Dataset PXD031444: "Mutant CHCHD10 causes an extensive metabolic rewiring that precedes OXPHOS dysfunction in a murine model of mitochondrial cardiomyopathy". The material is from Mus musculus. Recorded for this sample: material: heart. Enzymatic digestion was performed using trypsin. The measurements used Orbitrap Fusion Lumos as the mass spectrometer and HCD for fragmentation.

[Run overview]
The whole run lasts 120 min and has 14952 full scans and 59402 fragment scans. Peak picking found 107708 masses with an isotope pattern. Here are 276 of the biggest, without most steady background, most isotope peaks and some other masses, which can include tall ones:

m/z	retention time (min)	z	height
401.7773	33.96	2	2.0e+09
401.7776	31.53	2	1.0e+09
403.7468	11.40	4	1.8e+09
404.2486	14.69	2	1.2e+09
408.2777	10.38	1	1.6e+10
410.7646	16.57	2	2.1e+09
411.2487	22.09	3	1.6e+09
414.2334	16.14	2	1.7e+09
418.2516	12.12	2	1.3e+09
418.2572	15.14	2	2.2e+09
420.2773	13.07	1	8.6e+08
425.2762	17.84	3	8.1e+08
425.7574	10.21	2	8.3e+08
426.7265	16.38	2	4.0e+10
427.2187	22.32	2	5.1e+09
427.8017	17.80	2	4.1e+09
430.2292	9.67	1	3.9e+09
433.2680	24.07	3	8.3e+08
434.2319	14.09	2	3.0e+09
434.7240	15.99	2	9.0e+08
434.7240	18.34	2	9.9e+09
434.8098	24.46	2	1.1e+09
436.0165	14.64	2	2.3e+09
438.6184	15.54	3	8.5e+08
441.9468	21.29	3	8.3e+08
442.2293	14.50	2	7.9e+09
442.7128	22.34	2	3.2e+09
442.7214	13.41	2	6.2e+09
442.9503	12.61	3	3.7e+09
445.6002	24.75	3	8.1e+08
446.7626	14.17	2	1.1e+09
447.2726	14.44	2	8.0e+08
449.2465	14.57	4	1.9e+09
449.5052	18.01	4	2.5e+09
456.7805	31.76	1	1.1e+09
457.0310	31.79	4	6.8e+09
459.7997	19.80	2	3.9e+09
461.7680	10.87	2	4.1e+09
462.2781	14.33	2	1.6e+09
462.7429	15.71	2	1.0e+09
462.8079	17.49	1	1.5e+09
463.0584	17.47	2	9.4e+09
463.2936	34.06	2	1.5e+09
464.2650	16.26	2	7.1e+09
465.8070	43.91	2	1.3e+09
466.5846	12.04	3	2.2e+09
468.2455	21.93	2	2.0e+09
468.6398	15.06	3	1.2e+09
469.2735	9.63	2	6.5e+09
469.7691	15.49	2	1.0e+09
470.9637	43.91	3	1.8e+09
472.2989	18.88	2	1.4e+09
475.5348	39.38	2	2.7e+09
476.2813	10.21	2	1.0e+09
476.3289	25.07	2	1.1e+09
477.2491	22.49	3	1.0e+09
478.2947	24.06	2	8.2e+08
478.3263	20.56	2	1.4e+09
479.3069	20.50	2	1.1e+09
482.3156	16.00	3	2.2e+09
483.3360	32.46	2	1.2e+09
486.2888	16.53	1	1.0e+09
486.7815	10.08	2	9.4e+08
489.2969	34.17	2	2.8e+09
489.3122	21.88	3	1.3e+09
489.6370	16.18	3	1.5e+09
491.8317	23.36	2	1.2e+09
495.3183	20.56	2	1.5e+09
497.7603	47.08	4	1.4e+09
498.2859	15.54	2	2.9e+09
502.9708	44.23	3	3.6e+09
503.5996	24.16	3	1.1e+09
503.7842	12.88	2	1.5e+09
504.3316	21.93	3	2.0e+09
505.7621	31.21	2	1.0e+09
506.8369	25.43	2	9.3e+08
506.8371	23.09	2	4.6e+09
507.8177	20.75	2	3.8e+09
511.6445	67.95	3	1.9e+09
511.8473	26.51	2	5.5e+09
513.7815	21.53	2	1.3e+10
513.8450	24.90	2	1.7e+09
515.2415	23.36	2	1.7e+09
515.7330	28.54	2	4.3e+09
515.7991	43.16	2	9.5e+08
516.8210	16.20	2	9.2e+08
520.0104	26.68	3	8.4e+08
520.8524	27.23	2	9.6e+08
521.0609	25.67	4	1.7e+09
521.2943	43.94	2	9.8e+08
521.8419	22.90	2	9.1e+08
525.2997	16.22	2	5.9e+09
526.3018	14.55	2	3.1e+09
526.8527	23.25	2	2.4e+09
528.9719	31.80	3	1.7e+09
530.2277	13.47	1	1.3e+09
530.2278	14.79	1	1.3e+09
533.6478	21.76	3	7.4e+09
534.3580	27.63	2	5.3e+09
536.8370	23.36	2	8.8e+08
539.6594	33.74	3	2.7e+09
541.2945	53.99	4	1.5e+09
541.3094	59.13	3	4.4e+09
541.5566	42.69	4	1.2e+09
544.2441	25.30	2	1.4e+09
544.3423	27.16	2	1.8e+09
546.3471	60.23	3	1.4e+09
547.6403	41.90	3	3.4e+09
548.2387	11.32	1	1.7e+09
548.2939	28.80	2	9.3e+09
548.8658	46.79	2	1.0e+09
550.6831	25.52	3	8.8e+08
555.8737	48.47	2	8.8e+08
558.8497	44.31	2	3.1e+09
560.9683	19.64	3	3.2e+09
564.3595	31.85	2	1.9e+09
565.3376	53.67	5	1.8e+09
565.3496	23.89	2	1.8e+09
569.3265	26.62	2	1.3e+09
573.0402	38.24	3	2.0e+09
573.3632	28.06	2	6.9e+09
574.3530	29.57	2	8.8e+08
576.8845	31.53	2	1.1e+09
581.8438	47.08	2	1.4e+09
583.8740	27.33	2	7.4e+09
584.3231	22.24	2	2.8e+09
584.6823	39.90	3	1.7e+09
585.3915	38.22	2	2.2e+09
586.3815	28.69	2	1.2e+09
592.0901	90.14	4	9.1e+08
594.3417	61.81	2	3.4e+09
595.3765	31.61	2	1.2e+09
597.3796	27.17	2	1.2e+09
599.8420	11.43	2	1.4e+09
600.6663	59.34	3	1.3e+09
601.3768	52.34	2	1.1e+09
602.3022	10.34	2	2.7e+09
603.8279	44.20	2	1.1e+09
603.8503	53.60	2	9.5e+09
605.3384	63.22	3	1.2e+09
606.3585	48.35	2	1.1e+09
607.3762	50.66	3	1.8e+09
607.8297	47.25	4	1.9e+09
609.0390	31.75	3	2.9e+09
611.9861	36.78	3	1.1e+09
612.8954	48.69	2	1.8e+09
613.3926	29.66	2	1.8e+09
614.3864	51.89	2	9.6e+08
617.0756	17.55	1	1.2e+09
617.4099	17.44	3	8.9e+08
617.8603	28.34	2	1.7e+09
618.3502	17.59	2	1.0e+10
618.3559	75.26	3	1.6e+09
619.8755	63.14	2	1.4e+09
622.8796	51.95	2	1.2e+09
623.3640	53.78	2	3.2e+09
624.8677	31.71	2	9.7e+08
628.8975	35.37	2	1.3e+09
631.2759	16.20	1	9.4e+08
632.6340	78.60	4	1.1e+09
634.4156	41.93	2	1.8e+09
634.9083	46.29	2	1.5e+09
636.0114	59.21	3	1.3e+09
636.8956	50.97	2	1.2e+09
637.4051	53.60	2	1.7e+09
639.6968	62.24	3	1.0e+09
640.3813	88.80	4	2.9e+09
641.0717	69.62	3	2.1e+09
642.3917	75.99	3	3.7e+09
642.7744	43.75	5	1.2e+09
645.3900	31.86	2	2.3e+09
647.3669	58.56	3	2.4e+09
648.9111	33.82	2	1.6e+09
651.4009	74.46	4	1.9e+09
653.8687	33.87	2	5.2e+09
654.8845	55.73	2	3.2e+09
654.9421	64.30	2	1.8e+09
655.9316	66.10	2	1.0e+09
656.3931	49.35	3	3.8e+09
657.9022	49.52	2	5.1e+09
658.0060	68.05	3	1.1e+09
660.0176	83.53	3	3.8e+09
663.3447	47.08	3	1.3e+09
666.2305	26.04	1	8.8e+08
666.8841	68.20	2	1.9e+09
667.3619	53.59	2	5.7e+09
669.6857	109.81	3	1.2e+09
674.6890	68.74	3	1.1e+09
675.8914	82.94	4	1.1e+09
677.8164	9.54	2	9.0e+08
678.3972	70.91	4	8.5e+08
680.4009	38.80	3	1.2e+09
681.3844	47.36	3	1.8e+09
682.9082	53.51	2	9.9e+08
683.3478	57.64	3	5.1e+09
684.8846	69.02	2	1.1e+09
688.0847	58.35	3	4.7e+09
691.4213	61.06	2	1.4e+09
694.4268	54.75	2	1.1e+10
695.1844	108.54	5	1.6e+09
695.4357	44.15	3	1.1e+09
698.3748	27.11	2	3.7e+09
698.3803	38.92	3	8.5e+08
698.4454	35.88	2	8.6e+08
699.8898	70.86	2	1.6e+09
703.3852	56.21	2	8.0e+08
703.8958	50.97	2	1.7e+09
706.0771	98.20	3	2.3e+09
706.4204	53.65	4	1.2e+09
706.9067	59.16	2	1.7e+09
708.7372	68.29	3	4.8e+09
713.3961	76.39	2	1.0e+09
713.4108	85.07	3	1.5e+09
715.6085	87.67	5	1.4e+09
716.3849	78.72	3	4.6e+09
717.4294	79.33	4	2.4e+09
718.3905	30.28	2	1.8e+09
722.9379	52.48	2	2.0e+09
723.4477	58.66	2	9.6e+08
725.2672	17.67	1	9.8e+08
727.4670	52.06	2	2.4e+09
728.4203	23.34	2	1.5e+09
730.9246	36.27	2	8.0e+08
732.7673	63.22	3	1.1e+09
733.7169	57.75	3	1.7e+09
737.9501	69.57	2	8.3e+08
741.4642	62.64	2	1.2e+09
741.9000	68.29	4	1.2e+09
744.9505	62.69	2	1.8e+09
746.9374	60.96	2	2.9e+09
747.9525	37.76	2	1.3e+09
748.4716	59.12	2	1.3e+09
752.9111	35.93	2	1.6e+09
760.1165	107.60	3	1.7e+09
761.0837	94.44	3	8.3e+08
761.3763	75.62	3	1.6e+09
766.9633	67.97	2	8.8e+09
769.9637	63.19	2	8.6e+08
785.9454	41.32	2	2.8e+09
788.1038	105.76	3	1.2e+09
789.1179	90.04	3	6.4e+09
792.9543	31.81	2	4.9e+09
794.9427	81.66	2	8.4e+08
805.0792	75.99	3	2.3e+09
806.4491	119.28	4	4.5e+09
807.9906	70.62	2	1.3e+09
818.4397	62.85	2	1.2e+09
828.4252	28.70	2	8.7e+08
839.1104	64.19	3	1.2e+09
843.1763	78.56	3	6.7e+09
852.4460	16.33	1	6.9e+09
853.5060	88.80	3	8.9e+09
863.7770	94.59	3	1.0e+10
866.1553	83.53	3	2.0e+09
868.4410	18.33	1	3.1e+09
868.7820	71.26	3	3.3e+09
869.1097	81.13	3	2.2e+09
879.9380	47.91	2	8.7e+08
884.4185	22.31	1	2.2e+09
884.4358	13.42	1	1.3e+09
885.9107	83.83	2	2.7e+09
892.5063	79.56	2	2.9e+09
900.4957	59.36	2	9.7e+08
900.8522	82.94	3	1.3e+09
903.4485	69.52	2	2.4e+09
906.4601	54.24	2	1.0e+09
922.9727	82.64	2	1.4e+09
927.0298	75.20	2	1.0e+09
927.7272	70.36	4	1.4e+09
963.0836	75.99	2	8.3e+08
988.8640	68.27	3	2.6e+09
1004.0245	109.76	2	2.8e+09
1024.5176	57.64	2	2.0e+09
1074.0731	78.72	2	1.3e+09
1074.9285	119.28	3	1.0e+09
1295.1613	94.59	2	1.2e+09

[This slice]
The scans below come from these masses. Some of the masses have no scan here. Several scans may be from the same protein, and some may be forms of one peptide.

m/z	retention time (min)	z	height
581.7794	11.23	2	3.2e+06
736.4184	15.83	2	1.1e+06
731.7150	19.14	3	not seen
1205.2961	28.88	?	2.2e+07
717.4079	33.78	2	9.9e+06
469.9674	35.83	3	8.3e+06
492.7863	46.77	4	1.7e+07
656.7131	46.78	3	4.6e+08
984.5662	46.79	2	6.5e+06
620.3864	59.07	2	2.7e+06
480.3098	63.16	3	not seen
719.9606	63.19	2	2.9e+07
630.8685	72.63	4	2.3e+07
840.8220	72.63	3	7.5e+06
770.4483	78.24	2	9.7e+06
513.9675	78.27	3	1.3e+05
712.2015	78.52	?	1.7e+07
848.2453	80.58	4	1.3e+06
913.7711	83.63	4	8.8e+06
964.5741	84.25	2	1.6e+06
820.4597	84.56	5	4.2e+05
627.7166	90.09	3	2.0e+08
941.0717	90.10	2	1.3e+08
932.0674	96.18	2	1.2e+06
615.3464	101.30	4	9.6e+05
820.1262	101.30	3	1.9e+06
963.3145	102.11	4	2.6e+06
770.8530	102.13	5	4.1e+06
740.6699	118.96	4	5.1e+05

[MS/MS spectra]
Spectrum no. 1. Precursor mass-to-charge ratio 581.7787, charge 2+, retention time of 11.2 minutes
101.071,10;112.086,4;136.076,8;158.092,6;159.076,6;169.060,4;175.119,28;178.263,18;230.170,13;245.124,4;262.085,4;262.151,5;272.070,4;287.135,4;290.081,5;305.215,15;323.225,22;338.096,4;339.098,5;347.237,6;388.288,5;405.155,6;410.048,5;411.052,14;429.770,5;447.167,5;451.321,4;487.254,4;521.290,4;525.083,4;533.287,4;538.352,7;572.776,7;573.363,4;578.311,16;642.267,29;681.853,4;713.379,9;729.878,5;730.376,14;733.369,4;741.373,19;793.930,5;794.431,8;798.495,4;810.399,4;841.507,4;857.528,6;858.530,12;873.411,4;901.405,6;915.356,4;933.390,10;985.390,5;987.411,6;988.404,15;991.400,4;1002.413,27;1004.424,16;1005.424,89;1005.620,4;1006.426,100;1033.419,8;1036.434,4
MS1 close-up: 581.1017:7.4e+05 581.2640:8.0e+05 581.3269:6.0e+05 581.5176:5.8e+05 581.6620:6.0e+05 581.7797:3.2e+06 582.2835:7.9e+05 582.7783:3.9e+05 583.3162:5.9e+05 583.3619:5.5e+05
Potential peptides:
1. (tmtpro)-SEGYC(cam)SR [almost certain]
Peaks accounted for: 175.119 = y1, 262.151 = y2, 642.267 = y5, 521.290 = b2, 578.311 = b3, 741.373 = b4, 901.405 = b5, 158.092 = y1-NH3, 245.124 = y2-NH3, 405.155 = y3-NH3, 713.379 = a4, 873.411 = a5, 572.776 = precursor-H2O++, 112.086 = imm R-NH3, 136.076 = imm Y, 305.215 = cleaved tag

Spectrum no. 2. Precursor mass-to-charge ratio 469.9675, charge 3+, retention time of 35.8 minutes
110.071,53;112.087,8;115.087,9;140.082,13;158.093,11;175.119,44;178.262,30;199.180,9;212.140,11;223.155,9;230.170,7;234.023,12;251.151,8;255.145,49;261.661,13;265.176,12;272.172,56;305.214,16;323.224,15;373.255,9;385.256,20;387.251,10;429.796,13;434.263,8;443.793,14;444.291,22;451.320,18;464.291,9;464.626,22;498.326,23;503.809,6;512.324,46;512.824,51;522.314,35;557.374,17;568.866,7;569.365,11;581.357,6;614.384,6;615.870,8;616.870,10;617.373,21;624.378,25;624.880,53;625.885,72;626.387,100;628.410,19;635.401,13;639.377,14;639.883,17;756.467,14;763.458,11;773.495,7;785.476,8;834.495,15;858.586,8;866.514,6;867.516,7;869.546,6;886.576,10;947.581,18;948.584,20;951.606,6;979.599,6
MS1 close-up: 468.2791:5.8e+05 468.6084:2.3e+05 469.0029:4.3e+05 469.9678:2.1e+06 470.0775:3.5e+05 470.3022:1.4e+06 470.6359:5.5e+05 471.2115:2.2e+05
Potential peptides:
1. (tmtpro)-RLAQIHIPR [almost certain]
Peaks accounted for: 175.119 = y1, 272.172 = y2, 385.256 = y3, 522.314 = y4, 261.661 = y4++, 635.401 = y5, 763.458 = y6, 834.495 = y7, 947.581 = y8, 323.224 = b3++, 773.495 = b4, 387.251 = b4++, 886.576 = b5, 443.793 = b5++, 512.324 = b6++, 568.866 = b7++, 158.093 = y1-NH3, 255.145 = y2-NH3, 557.374 = b2-NH3, 628.410 = b3-NH3, 756.467 = b4-NH3, 869.546 = b5-NH3, 503.809 = b6-NH3++, 858.586 = a5, 464.291 = precursor-NH3+++, 223.155 = int(IH-CO), 251.151 = int(IH), 110.071 = imm H, 112.087 = imm R-NH3, 305.214 = cleaved tag, 512.824 = b6++ M+1, 948.584 = y8 M+1

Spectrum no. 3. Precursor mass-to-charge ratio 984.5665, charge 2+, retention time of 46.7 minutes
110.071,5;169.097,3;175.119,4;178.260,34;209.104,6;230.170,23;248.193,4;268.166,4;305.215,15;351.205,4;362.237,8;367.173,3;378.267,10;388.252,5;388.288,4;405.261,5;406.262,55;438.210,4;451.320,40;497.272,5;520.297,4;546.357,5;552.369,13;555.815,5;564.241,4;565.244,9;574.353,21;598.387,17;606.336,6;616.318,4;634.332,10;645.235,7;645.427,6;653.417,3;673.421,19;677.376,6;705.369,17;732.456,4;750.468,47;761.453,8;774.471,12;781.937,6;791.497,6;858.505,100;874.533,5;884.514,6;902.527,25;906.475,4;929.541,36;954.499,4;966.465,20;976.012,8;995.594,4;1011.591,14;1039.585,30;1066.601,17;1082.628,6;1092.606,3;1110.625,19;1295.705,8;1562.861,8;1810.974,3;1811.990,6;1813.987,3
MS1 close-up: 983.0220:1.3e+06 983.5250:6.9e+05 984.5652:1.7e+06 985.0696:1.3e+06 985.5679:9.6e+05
Potential peptides:
1. (tmtpro)-TPAVTQHAPYFK(tmtpro) [almost certain]
Peaks accounted for: 451.320 = y1, 598.387 = y2, 761.453 = y3, 858.505 = y4, 929.541 = y5, 1066.601 = y6, 1295.705 = y8, 1562.861 = y11, 781.937 = y11++, 406.262 = b1, 574.353 = b3, 673.421 = b4, 774.471 = b5, 902.527 = b6, 1039.585 = b7, 520.297 = b7++, 1110.625 = b8, 555.815 = b8++, 884.514 = b6-H2O, 1092.606 = b8-H2O, 378.267 = a1, 546.357 = a3, 645.427 = a4, 874.533 = a6, 1011.591 = a7, 1082.628 = a8, 169.097 = int(PA), 209.104 = int(HA), 268.166 = int(PAV), 367.173 = int(TQH), 438.210 = int(TQHA), 497.272 = int(PAVTQ), 634.332 = int(PAVTQH), 110.071 = imm H, 305.215 = cleaved tag

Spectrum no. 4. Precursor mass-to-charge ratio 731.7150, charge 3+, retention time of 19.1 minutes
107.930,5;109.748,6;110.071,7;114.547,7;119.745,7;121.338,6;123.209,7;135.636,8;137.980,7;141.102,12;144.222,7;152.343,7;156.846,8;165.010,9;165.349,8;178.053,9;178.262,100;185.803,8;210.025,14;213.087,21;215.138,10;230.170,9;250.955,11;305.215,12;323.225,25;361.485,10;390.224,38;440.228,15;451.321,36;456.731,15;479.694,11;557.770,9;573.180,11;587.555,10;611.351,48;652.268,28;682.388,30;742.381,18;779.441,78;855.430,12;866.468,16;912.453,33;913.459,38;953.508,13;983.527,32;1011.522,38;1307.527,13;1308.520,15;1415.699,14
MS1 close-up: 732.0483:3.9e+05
Potential peptides:
1. RGPEVTSQGVQTSSPAC(cam)K(tmtpro) [almost certain]
Peaks accounted for: 451.321 = y1, 611.351 = y2, 682.388 = y3, 779.441 = y4, 390.224 = y4++, 866.468 = y5, 953.508 = y6, 440.228 = b4, 855.430 = b8, 912.453 = b9, 456.731 = b9++, 1011.522 = b10, 983.527 = a10, 305.215 = cleaved tag, 913.459 = b9 M+1

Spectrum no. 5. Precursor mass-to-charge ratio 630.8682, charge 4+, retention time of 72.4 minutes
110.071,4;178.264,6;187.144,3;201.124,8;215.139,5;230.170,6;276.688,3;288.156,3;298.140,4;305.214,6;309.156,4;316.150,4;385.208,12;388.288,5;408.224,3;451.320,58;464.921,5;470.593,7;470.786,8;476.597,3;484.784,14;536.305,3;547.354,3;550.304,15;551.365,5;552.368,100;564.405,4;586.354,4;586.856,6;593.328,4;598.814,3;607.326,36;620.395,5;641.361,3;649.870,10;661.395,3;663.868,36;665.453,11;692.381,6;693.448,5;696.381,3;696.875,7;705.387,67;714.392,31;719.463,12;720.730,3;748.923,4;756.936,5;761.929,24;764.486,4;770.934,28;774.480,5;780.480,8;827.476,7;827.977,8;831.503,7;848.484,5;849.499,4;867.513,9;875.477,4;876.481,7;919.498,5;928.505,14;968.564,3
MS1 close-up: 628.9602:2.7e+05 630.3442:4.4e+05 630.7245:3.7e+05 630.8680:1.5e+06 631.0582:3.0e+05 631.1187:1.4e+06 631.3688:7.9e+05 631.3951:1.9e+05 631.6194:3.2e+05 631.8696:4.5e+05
Potential peptides:
1. K(tmtpro)NGGLGHMNITLLSDITK(tmtpro) [about even]
2. (tmtpro)-KNGGLGHMNITLLSDITK(tmtpro) [about even]
Peaks accounted for, assuming the first: 451.320 = y1, 552.368 = y2, 276.688 = y2++, 665.453 = y3, 780.480 = y4, 867.513 = y5, 547.354 = b2, 661.395 = b4, 774.480 = b5, 831.503 = b6, 968.564 = b7, 484.784 = b7++, 550.304 = b8++, 607.326 = b9++, 663.868 = b10++, 714.392 = b11++, 476.597 = b11+++, 770.934 = b12++, 827.476 = b13++, 928.505 = b15++, 849.499 = y5-H2O, 598.814 = b9-NH3++, 705.387 = b11-H2O++, 761.929 = b12-H2O++, 919.498 = b15-H2O++, 187.144 = int(IT-CO), 201.124 = int(LS), 215.139 = int(IT), 298.140 = int(LSD-H2O), 316.150 = int(LSD), 110.071 = imm H, 305.214 = cleaved tag, 827.977 = b13++ M+1

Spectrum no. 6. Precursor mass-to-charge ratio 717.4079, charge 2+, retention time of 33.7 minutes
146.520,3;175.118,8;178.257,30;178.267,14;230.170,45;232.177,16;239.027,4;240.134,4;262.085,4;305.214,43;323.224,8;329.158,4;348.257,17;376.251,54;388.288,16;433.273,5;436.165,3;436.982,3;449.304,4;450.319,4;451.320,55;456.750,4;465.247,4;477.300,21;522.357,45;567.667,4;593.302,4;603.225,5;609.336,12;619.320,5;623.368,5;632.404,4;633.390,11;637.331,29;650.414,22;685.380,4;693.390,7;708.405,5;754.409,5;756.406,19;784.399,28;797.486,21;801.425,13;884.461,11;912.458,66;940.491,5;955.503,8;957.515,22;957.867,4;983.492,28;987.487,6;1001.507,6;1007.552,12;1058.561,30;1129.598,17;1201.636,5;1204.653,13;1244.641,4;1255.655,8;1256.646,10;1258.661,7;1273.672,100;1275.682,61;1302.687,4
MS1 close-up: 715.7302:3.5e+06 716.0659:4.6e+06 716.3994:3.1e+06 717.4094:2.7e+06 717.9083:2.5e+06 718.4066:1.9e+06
Potential peptides:
1. (tmtpro)-ATC(cam)FQAK(tmtpro) [almost certain]
Peaks accounted for: 451.320 = y1, 522.357 = y2, 650.414 = y3, 797.486 = y4, 957.515 = y5, 1058.561 = y6, 376.251 = b1, 477.300 = b2, 637.331 = b3, 784.399 = b4, 912.458 = b5, 983.492 = b6, 632.404 = y3-H2O, 633.390 = y3-NH3, 940.491 = y5-NH3, 619.320 = b3-H2O, 348.257 = a1, 449.304 = a2, 609.336 = a3, 756.406 = a4, 884.461 = a5, 955.503 = a6, 708.405 = precursor-H2O++, 262.085 = int(TC(cam)), 436.165 = int(C(cam)FQ), 305.214 = cleaved tag

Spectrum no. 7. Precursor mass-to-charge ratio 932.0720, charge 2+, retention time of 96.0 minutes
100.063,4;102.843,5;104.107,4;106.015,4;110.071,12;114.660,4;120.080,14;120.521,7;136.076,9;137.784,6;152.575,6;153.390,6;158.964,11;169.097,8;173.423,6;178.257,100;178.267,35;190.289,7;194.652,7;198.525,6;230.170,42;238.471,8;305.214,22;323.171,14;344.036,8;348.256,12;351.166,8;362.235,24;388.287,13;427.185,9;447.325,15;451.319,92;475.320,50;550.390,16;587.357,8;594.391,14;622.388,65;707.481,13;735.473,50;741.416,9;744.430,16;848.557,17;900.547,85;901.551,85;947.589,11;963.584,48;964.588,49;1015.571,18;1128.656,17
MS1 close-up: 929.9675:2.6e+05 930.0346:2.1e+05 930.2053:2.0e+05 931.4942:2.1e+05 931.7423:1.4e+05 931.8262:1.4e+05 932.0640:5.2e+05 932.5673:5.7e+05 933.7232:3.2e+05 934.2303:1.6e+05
Potential peptides:
1. (tmtpro)-GLFIIDPN(-nh3)GVVK(tmtpro) [less likely]
Peaks accounted for: 451.319 = y1, 550.390 = y2, 900.547 = y6, 1015.571 = y7, 1128.656 = y8, 362.235 = b1, 475.320 = b2, 622.388 = b3, 735.473 = b4, 848.557 = b5, 963.584 = b6, 447.325 = a2, 594.391 = a3, 707.481 = a4, 351.166 = int(PN(-nh3)GV), 120.080 = imm F, 305.214 = cleaved tag, 901.551 = y6 M+1, 964.588 = b6 M+1

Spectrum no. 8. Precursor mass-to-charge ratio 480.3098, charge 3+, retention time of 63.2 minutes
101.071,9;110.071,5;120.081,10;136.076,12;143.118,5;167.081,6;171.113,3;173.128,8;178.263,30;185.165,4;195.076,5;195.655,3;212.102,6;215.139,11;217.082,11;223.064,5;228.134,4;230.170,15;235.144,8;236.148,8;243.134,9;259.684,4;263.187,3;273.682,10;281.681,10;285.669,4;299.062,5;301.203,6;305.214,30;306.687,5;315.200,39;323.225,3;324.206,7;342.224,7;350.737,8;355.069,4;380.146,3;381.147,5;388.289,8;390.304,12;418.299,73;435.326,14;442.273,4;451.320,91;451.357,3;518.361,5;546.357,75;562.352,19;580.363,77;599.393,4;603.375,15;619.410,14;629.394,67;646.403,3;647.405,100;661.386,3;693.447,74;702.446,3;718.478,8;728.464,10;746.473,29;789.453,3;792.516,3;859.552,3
Potential peptides:
1. (tmtpro)-LQTVLEK(tmtpro) [almost certain]
Peaks accounted for: 451.320 = y1, 580.363 = y2, 693.447 = y3, 792.516 = y4, 418.299 = b1, 546.357 = b2, 647.405 = b3, 746.473 = b4, 859.552 = b5, 562.352 = y2-H2O, 281.681 = y2-H2O++, 629.394 = b3-H2O, 728.464 = b4-H2O, 390.304 = a1, 518.361 = a2, 619.410 = a3, 718.478 = a4, 215.139 = int(LE-CO), 243.134 = int(LE), 101.071 = imm Q, 305.214 = cleaved tag

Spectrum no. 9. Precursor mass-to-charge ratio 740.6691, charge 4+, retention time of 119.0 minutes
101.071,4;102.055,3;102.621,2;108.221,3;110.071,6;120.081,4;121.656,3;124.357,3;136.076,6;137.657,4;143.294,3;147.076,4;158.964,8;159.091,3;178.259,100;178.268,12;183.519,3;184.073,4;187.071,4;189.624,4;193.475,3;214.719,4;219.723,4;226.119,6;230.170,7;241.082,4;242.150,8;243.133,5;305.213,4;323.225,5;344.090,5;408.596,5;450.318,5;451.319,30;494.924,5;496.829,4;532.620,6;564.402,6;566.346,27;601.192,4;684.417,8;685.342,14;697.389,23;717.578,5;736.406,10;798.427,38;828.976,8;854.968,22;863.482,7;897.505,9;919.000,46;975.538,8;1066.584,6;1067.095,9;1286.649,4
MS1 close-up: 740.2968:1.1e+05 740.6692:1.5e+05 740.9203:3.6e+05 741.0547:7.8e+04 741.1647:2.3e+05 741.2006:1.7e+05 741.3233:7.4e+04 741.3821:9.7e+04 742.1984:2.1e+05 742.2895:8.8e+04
Potential peptides:
1. (tmtpro)-HGDDLRQDQLILQIISLMDK(tmtpro) [almost certain]
Peaks accounted for: 451.319 = y1, 566.346 = y2, 697.389 = y3, 897.505 = y5, 685.342 = b9++, 494.924 = b10+++, 798.427 = b11++, 532.620 = b11+++, 854.968 = b12++, 919.000 = b13++, 975.538 = b14++, 1066.584 = b16-H2O++, 736.406 = precursor-NH3++++, 242.150 = int(QL), 101.071 = imm Q, 110.071 = imm H, 305.213 = cleaved tag

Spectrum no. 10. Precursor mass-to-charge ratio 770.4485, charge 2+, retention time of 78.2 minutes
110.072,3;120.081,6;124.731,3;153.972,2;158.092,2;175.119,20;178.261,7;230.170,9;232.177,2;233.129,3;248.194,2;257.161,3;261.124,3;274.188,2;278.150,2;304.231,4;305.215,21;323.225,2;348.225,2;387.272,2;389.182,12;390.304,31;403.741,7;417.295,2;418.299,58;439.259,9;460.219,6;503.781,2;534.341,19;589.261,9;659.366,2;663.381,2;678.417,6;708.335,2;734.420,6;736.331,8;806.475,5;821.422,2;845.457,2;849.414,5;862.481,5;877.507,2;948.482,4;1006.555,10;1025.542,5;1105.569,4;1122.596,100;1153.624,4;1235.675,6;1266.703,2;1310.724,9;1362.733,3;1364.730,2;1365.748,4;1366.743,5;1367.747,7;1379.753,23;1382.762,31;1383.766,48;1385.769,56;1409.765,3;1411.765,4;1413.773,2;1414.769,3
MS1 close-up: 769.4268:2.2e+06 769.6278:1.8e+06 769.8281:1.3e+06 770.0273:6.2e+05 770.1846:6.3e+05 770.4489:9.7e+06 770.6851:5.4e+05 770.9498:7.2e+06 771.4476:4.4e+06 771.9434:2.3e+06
Potential peptides:
1. (tmtpro)-LPYQAEFLVR [almost certain]
Peaks accounted for: 175.119 = y1, 274.188 = y2, 387.272 = y3, 534.341 = y4, 663.381 = y5, 734.420 = y6, 862.481 = y7, 1025.542 = y8, 1122.596 = y9, 418.299 = b1, 678.417 = b3, 806.475 = b4, 877.507 = b5, 1006.555 = b6, 1153.624 = b7, 1266.703 = b8, 158.092 = y1-NH3, 257.161 = y2-NH3, 845.457 = y7-NH3, 1105.569 = y9-NH3, 390.304 = a1, 233.129 = int(PY-CO), 261.124 = int(PY), 389.182 = int(PYQ), 460.219 = int(PYQA), 589.261 = int(PYQAE), 736.331 = int(PYQAEF), 120.081 = imm F, 305.215 = cleaved tag

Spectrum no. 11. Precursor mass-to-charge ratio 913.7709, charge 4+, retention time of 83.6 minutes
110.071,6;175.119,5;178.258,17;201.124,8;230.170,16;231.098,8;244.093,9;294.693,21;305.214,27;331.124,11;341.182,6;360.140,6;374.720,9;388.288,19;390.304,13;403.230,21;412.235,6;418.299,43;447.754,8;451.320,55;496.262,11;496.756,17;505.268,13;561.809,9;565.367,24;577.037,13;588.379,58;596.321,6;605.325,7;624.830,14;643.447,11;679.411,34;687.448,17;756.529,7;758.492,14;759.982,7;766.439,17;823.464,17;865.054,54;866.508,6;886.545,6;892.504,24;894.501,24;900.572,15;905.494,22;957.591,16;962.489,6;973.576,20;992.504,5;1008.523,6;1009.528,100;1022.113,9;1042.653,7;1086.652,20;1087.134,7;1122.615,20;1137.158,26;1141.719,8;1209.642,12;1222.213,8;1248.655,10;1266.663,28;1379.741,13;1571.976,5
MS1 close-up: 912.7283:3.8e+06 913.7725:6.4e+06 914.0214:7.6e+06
Potential peptides:
1. (tmtpro)-IFNSGADLSGITEENAPLK(tmtpro)LSQAVHK(tmtpro) [almost certain]
Peaks accounted for: 451.320 = y1, 588.379 = y2, 294.693 = y2++, 687.448 = y3, 758.492 = y4, 886.545 = y5, 973.576 = y6, 1086.652 = y7, 759.982 = y8++, 865.054 = y10++, 577.037 = y10+++, 900.572 = y11++, 957.591 = y12++, 1022.113 = y13++, 1137.158 = y15++, 1222.213 = y17++, 418.299 = b1, 565.367 = b2, 679.411 = b3, 766.439 = b4, 823.464 = b5, 894.501 = b6, 1009.528 = b7, 1122.615 = b8, 1209.642 = b9, 1266.663 = b10, 1379.741 = b11, 992.504 = b7-NH3, 1248.655 = b10-H2O, 390.304 = a1, 866.508 = a6, 201.124 = int(LS), 231.098 = int(TE), 244.093 = int(EN), 331.124 = int(SGAD), 360.140 = int(TEE), 643.447 = int(PLK(tmtpro)), 756.529 = int(PLK(tmtpro)L), 110.071 = imm H, 305.214 = cleaved tag

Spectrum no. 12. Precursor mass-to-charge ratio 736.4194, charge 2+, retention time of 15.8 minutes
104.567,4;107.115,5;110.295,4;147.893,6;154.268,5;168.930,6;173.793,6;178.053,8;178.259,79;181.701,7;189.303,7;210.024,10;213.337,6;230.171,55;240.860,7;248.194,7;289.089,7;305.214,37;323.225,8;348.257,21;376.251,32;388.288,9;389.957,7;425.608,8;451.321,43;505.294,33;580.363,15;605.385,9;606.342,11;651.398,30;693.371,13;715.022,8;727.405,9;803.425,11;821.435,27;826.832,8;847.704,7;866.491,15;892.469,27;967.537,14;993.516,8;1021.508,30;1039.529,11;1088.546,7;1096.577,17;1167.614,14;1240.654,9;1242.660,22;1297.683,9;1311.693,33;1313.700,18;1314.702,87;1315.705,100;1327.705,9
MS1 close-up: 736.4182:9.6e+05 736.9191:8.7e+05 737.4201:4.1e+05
Potential peptides:
1. (tmtpro)-AETSQAEK(tmtpro) [almost certain]
Peaks accounted for: 451.321 = y1, 580.363 = y2, 651.398 = y3, 866.491 = y5, 967.537 = y6, 1096.577 = y7, 376.251 = b1, 505.294 = b2, 606.342 = b3, 693.371 = b4, 821.435 = b5, 892.469 = b6, 1021.508 = b7, 803.425 = b5-H2O, 348.257 = a1, 993.516 = a7, 727.405 = precursor-H2O++, 305.214 = cleaved tag

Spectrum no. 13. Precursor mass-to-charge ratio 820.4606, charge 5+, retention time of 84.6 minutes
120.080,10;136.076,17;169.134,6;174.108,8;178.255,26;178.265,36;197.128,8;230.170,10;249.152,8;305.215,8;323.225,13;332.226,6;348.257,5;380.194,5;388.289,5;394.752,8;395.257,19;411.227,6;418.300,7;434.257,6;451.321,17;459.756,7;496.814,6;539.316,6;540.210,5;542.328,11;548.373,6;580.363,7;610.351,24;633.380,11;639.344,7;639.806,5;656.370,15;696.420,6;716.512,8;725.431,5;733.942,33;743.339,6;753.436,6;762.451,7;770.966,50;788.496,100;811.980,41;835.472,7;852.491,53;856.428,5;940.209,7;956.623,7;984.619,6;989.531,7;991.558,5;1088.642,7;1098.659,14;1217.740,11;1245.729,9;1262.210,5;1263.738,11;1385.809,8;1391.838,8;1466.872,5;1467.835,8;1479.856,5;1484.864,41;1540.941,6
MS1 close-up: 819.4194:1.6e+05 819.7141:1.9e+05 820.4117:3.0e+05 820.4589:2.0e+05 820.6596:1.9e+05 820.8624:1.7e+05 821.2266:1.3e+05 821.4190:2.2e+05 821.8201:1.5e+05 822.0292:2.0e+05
Potential peptides:
1. (tmtpro)-AYAPGGPAYQPVVEAFGTDILHK(tmtpro)DGTINRK(tmtpro) [highly likely]
Peaks accounted for: 451.321 = y1, 496.814 = y6++, 1088.642 = y14++, 1262.210 = y17++, 940.209 = y20+++, 539.316 = b2, 610.351 = b3, 989.531 = b8, 348.257 = a1, 120.080 = imm F, 136.076 = imm Y, 305.215 = cleaved tag

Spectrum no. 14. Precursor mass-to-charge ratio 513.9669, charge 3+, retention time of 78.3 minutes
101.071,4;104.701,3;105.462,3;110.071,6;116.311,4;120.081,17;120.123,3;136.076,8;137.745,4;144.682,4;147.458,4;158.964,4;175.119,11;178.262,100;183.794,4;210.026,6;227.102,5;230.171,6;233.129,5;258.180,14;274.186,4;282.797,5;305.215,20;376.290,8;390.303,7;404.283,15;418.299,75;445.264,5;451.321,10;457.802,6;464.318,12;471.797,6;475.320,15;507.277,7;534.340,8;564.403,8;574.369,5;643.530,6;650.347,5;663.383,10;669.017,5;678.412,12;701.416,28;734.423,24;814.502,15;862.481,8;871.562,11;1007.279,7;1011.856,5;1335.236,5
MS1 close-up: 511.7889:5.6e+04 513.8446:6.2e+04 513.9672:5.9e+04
The same neutral mass as scan 10, at another charge and at about the same time. The peaks in common include that scan's b1, b3, y1, y2, y4, y5, y6 and y7.
Potential peptides:
1. (tmtpro)-LPYQAEFLVR [almost certain]
Peaks accounted for: 175.119 = y1, 274.186 = y2, 534.340 = y4, 663.383 = y5, 734.423 = y6, 862.481 = y7, 418.299 = b1, 678.412 = b3, 390.303 = a1, 101.071 = imm Q, 120.081 = imm F, 136.076 = imm Y, 305.215 = cleaved tag

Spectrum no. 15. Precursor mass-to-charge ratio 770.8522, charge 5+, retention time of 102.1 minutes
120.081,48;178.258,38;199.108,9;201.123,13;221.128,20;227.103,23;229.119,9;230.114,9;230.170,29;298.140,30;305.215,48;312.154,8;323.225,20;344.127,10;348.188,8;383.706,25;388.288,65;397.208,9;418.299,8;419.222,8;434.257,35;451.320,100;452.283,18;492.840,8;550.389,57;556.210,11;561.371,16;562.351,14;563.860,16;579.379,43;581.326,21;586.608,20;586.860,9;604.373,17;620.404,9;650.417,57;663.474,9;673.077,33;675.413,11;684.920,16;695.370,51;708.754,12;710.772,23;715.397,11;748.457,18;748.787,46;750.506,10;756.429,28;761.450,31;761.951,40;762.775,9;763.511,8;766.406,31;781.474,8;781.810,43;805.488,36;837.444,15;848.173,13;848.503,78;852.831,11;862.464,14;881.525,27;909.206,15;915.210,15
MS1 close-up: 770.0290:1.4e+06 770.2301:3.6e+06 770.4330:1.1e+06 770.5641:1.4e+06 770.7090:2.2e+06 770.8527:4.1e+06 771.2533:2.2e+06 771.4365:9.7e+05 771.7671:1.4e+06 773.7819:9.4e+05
Potential peptides:
1. (tmtpro)-LFEK(tmtpro)LESEK(tmtpro)LNVAEVTQSEIAQK(tmtpro) [almost certain]
Peaks accounted for: 451.320 = y1, 579.379 = y2, 650.417 = y3, 418.299 = b1, 563.860 = b4++, 620.404 = b5++, 684.920 = b6++, 673.077 = b9+++, 710.772 = b10+++, 748.787 = b11+++, 781.810 = b12+++, 805.488 = b13+++, 848.503 = b14+++, 881.525 = b15+++, 915.210 = b16+++, 561.371 = y2-H2O, 562.351 = y2-NH3, 120.081 = imm F, 305.215 = cleaved tag

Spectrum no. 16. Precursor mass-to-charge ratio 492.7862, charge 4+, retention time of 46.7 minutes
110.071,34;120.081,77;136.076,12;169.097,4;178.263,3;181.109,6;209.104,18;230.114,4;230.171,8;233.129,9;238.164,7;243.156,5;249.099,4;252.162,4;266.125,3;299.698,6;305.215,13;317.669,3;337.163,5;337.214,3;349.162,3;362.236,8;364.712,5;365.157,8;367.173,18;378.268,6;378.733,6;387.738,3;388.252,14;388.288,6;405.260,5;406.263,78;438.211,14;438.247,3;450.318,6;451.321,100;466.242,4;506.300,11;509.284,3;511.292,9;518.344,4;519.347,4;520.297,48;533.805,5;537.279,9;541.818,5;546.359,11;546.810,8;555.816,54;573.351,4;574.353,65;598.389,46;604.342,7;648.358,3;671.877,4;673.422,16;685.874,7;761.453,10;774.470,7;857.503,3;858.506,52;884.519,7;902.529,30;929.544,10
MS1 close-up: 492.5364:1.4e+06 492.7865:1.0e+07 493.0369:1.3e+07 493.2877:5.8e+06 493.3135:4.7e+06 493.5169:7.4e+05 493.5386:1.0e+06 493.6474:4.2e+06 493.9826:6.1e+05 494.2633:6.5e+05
The same neutral mass as scan 3, at another charge and at about the same time. The peaks in common include that scan's b6, b7++, b8++, y1, y2, y3, y4 and y5.
Potential peptides:
1. (tmtpro)-TPAVTQHAPYFK(tmtpro) [almost certain]
Peaks accounted for: 451.321 = y1, 598.389 = y2, 299.698 = y2++, 761.453 = y3, 858.506 = y4, 929.544 = y5, 533.805 = y6++, 648.358 = y8++, 406.263 = b1, 574.353 = b3, 673.422 = b4, 774.470 = b5, 902.529 = b6, 520.297 = b7++, 555.816 = b8++, 604.342 = b9++, 685.874 = b10++, 884.519 = b6-H2O, 511.292 = b7-H2O++, 546.810 = b8-H2O++, 378.268 = a1, 546.359 = a3, 169.097 = int(PA), 181.109 = int(HA-CO), 209.104 = int(HA), 230.114 = int(TQ), 266.125 = int(QH), 337.163 = int(QHA), 349.162 = int(TQH-H2O), 367.173 = int(TQH), 438.211 = int(TQHA), 466.242 = int(VTQH), 110.071 = imm H, 120.081 = imm F, 136.076 = imm Y, 305.215 = cleaved tag

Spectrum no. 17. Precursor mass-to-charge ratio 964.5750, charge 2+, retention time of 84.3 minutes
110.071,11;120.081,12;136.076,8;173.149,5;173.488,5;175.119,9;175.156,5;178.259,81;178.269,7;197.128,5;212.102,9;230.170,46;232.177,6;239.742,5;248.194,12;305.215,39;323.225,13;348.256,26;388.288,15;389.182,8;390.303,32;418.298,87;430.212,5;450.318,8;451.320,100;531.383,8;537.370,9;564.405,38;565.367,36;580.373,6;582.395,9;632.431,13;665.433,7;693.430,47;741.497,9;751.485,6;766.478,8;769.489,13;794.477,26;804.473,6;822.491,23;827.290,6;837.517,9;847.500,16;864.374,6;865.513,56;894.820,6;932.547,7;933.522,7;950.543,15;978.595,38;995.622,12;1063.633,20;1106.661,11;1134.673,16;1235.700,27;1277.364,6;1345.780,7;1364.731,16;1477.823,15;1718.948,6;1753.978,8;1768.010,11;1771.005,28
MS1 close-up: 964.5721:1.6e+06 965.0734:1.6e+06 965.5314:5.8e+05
Potential peptides:
1. (tmtpro)-LFQTALQEEIK(tmtpro) [almost certain]
Peaks accounted for: 451.320 = y1, 564.405 = y2, 822.491 = y4, 950.543 = y5, 1063.633 = y6, 1134.673 = y7, 418.298 = b1, 565.367 = b2, 693.430 = b3, 794.477 = b4, 865.513 = b5, 978.595 = b6, 1106.661 = b7, 1235.700 = b8, 1364.731 = b9, 1477.823 = b10, 804.473 = y4-H2O, 932.547 = y5-H2O, 933.522 = y5-NH3, 1345.780 = y9-H2O, 847.500 = b5-H2O, 390.303 = a1, 537.370 = a2, 665.433 = a3, 766.478 = a4, 837.517 = a5, 120.081 = imm F, 305.215 = cleaved tag

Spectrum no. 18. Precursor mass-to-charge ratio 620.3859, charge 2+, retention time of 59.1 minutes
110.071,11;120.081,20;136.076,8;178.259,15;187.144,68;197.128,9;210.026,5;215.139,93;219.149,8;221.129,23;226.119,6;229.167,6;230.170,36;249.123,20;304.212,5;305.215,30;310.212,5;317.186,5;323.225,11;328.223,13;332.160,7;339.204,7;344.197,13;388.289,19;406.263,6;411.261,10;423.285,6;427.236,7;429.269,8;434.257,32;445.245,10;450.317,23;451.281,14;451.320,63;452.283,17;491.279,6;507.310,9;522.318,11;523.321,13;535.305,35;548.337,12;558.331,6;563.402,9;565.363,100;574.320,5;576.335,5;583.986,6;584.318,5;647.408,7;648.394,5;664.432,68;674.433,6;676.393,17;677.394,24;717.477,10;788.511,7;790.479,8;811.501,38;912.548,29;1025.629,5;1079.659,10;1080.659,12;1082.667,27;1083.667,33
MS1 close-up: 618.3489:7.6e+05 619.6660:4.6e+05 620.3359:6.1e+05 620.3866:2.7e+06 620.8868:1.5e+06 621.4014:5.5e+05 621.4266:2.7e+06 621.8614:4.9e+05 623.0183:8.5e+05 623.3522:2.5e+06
Potential peptides:
1. TLITFVNK(tmtpro) [almost certain]
Peaks accounted for: 451.320 = y1, 565.363 = y2, 664.432 = y3, 811.501 = y4, 912.548 = y5, 1025.629 = y6, 215.139 = b2, 328.223 = b3, 429.269 = b4, 576.335 = b5, 548.337 = y2-NH3, 647.408 = y3-NH3, 197.128 = b2-H2O, 310.212 = b3-H2O, 411.261 = b4-H2O, 558.331 = b5-H2O, 187.144 = a2, 221.129 = int(TF-CO), 249.123 = int(TF), 120.081 = imm F, 305.215 = cleaved tag

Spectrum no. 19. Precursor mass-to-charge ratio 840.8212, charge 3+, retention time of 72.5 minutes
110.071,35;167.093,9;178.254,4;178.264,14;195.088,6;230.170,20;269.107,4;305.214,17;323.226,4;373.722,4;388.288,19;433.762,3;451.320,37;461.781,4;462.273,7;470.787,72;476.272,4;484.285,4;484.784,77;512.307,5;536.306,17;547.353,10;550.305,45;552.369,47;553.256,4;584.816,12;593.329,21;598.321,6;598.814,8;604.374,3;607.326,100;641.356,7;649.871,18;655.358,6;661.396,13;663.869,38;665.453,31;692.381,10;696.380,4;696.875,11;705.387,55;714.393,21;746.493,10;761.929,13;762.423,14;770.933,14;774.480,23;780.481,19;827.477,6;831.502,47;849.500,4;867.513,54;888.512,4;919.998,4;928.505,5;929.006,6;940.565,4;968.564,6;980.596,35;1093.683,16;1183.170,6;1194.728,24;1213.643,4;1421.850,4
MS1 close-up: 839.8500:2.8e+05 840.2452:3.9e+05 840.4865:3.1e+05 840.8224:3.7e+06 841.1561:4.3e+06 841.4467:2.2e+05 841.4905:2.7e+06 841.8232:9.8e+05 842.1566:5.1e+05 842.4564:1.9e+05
Potential peptides:
1. K(tmtpro)NGGLGHMNITLLSDITK(tmtpro) [more likely than not]
2. (tmtpro)-KNGGLGHMNITLLSDITK(tmtpro) [less likely]
Peaks accounted for, assuming the first: 451.320 = y1, 552.369 = y2, 665.453 = y3, 780.481 = y4, 867.513 = y5, 980.596 = y6, 1093.683 = y7, 1194.728 = y8, 1421.850 = y10, 547.353 = b2, 604.374 = b3, 661.396 = b4, 774.480 = b5, 831.502 = b6, 968.564 = b7, 484.784 = b7++, 550.305 = b8++, 1213.643 = b9, 607.326 = b9++, 663.869 = b10++, 714.393 = b11++, 770.933 = b12++, 827.477 = b13++, 928.505 = b15++, 849.500 = y5-H2O, 476.272 = b7-NH3++, 598.321 = b9-H2O++, 598.814 = b9-NH3++, 655.358 = b10-NH3++, 705.387 = b11-H2O++, 761.929 = b12-H2O++, 762.423 = b12-NH3++, 919.998 = b15-NH3++, 940.565 = a7, 167.093 = int(GH-CO), 195.088 = int(GH), 269.107 = int(HM), 110.071 = imm H, 305.214 = cleaved tag, 929.006 = b15++ M+1

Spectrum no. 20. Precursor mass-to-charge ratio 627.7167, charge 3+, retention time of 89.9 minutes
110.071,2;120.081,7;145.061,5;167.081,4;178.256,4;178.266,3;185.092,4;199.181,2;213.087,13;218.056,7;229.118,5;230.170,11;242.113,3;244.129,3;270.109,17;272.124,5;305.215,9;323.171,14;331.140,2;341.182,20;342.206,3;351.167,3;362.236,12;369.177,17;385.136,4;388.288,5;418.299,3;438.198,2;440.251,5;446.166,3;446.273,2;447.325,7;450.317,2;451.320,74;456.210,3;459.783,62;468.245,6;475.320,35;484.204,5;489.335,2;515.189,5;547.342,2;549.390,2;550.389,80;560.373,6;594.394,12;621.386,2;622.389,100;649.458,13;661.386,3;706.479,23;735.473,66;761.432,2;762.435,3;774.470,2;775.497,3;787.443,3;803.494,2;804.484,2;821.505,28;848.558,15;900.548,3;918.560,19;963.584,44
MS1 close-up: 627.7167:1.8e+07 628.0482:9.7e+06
Potential peptides:
1. (tmtpro)-GLFIIDPN(deam)GVVK(tmtpro) [almost certain]
Peaks accounted for: 451.320 = y1, 550.389 = y2, 649.458 = y3, 706.479 = y4, 821.505 = y5, 918.560 = y6, 459.783 = y6++, 362.236 = b1, 475.320 = b2, 622.389 = b3, 735.473 = b4, 848.558 = b5, 963.584 = b6, 804.484 = y5-NH3, 447.325 = a2, 594.394 = a3, 185.092 = int(DP-CO), 213.087 = int(DP), 229.118 = int(ID), 270.109 = int(PN(deam)G), 272.124 = int(N(deam)GV), 369.177 = int(PN(deam)GV), 385.136 = int(DPN(deam)G), 468.245 = int(PN(deam)GVV), 120.081 = imm F, 305.215 = cleaved tag

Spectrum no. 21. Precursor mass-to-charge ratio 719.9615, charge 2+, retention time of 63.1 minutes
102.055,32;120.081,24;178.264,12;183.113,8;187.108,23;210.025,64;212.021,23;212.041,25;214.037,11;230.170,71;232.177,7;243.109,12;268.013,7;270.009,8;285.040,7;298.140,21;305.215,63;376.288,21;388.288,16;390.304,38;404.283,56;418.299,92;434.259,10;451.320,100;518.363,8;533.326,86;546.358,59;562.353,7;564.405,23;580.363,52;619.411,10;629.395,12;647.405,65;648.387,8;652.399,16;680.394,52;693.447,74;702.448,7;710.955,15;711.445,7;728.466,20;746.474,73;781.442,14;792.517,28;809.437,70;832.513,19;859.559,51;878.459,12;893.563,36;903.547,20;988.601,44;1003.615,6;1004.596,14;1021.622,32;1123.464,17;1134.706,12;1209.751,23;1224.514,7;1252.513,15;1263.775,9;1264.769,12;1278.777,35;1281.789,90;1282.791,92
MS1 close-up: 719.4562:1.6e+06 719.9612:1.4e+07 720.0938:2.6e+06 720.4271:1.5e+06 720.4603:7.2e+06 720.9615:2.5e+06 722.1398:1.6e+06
The same neutral mass as scan 8, in a different charge state and at about the same time. Shared peaks include that scan's b2, b3, b4, b5, y1, y2, y3 and y4.
Potential peptides:
1. (tmtpro)-LQTVLEK(tmtpro) [almost certain]
Peaks accounted for: 451.320 = y1, 580.363 = y2, 693.447 = y3, 792.517 = y4, 893.563 = y5, 1021.622 = y6, 418.299 = b1, 546.358 = b2, 647.405 = b3, 746.474 = b4, 859.559 = b5, 988.601 = b6, 562.353 = y2-H2O, 1003.615 = y6-H2O, 1004.596 = y6-NH3, 629.395 = b3-H2O, 728.466 = b4-H2O, 390.304 = a1, 518.363 = a2, 619.411 = a3, 710.955 = precursor-H2O++, 711.445 = precursor-NH3++, 102.055 = imm E, 305.215 = cleaved tag

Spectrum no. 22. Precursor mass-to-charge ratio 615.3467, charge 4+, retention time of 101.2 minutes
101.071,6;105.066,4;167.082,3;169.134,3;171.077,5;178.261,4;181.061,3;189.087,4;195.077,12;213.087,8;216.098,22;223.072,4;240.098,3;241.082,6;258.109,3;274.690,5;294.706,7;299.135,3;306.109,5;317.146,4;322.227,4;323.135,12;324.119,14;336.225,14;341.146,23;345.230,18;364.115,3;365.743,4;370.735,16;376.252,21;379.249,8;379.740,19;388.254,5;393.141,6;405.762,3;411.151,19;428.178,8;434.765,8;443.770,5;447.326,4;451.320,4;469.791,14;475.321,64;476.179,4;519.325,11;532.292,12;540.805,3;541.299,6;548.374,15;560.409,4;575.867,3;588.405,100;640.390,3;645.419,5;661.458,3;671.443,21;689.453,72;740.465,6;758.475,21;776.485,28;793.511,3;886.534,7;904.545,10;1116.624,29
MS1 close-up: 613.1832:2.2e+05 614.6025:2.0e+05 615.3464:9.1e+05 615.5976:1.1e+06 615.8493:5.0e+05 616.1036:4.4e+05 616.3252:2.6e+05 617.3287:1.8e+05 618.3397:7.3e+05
Potential peptides:
1. (tmtpro)-AHLLAQVIENLEC(cam)DPK(tmtpro) [highly likely]
Peaks accounted for: 451.320 = y1, 548.374 = y2, 274.690 = y2++, 376.252 = b1, 405.762 = b5++, 469.791 = b6++, 519.325 = b7++, 575.867 = b8++, 640.390 = b9++, 101.071 = imm Q

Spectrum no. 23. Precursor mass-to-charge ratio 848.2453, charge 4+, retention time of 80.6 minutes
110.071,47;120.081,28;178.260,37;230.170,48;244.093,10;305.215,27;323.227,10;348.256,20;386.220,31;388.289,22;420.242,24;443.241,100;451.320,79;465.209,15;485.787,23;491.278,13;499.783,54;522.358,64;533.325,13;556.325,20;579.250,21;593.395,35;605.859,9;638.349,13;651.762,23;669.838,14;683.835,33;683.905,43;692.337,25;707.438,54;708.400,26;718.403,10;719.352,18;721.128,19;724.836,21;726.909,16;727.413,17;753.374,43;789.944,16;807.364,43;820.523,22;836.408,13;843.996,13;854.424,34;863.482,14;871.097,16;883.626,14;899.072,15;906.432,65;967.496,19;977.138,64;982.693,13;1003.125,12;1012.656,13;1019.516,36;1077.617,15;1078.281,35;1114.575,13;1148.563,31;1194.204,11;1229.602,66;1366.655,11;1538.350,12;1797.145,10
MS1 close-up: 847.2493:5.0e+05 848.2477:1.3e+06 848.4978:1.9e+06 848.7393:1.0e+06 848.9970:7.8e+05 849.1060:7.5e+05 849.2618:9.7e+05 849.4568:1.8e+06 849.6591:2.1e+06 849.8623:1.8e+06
Potential peptides:
1. (tmtpro)-DAFDTLFDHAPDK(tmtpro)LNVVK(tmtpro)K(tmtpro) [almost certain]
Peaks accounted for: 451.320 = y1, 883.626 = y2, 982.693 = y3, 871.097 = y7++, 977.138 = y9++, 651.762 = y9+++, 1012.656 = y10++, 721.128 = y11+++, 420.242 = b1, 491.278 = b2, 638.349 = b3, 753.374 = b4, 854.424 = b5, 1114.575 = b7, 1229.602 = b8, 1366.655 = b9, 683.835 = b9++, 719.352 = b10++, 836.408 = b5-H2O, 843.996 = precursor-NH3++++, 110.071 = imm H, 120.081 = imm F, 305.215 = cleaved tag

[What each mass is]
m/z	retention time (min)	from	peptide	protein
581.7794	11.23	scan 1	(tmtpro)-SEGYC(cam)SR	Spon1
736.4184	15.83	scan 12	(tmtpro)-AETSQAEK(tmtpro)	Spon1
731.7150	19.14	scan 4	RGPEVTSQGVQTSSPAC(cam)K(tmtpro)	Atxn2
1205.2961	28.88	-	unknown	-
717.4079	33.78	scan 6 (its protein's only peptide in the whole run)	(tmtpro)-ATC(cam)FQAK(tmtpro)	Afm (rests on one peptide)
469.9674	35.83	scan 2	(tmtpro)-RLAQIHIPR	Serpina1e
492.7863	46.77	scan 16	(tmtpro)-TPAVTQHAPYFK(tmtpro)	Prdx3
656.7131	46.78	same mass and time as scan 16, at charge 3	(tmtpro)-TPAVTQHAPYFK(tmtpro)	Prdx3
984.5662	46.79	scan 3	(tmtpro)-TPAVTQHAPYFK(tmtpro)	Prdx3
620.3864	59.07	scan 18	TLITFVNK(tmtpro)	Parva
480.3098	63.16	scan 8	(tmtpro)-LQTVLEK(tmtpro)	Parva
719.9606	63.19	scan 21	(tmtpro)-LQTVLEK(tmtpro)	Parva
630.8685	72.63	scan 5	K(tmtpro)NGGLGHMNITLLSDITK(tmtpro) (site uncertain)	Prdx3
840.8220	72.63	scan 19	K(tmtpro)NGGLGHMNITLLSDITK(tmtpro) (site uncertain)	Prdx3
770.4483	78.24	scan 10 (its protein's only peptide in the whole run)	(tmtpro)-LPYQAEFLVR	Sgca (rests on one peptide)
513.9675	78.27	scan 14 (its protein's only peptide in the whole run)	(tmtpro)-LPYQAEFLVR	Sgca (rests on one peptide)
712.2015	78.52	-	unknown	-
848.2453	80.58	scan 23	(tmtpro)-DAFDTLFDHAPDK(tmtpro)LNVVK(tmtpro)K(tmtpro)	Parva
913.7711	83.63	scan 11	(tmtpro)-IFNSGADLSGITEENAPLK(tmtpro)LSQAVHK(tmtpro)	Serpina1e
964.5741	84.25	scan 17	(tmtpro)-LFQTALQEEIK(tmtpro)	Iqgap1
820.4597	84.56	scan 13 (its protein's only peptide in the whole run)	(tmtpro)-AYAPGGPAYQPVVEAFGTDILHK(tmtpro)DGTINRK(tmtpro)	Coasy (rests on one peptide)
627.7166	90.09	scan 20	(tmtpro)-GLFIIDPN(deam)GVVK(tmtpro)	Prdx3
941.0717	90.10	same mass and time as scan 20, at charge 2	(tmtpro)-GLFIIDPN(deam)GVVK(tmtpro)	Prdx3
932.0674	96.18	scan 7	(tmtpro)-GLFIIDPN(-nh3)GVVK(tmtpro) (only a guess)	Prdx3, if the peptide is right
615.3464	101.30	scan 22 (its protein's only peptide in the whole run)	(tmtpro)-AHLLAQVIENLEC(cam)DPK(tmtpro)	Dcps (rests on one peptide)
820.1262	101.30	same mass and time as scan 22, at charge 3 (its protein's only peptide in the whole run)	(tmtpro)-AHLLAQVIENLEC(cam)DPK(tmtpro)	Dcps (rests on one peptide)
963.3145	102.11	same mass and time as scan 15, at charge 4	(tmtpro)-LFEK(tmtpro)LESEK(tmtpro)LNVAEVTQSEIAQK(tmtpro)	Parva
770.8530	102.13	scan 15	(tmtpro)-LFEK(tmtpro)LESEK(tmtpro)LNVAEVTQSEIAQK(tmtpro)	Parva
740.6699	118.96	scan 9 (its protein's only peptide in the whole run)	(tmtpro)-HGDDLRQDQLILQIISLMDK(tmtpro)	Pik3c3 (rests on one peptide)

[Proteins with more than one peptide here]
- Scans 1 and 12: 2 peptides of Spondin-1 (Spon1, Q8VCC9). These scans cover residues 40-46 and 597-604 of its 807 residues.
- Scans 2 and 11: 2 peptides of Alpha-1-antitrypsin 1-5 (Serpina1e, Q00898). These scans cover residues 300-308 and 329-354 of its 413 residues.
- Scans 3, 5, 16, 19 and 20: 3 peptides of Thioredoxin-dependent peroxide reductase, mitochondrial (Prdx3, P20108). These scans cover residues 63-74, 150-167 and 186-197 of its 257 residues. Scan 7 may belong here too.
- Scans 8, 15, 18, 21 and 23: 4 peptides of Alpha-parvin (Parva, Q9EPC1). These scans cover residues 132-154, 157-163 and 248-274 of its 372 residues.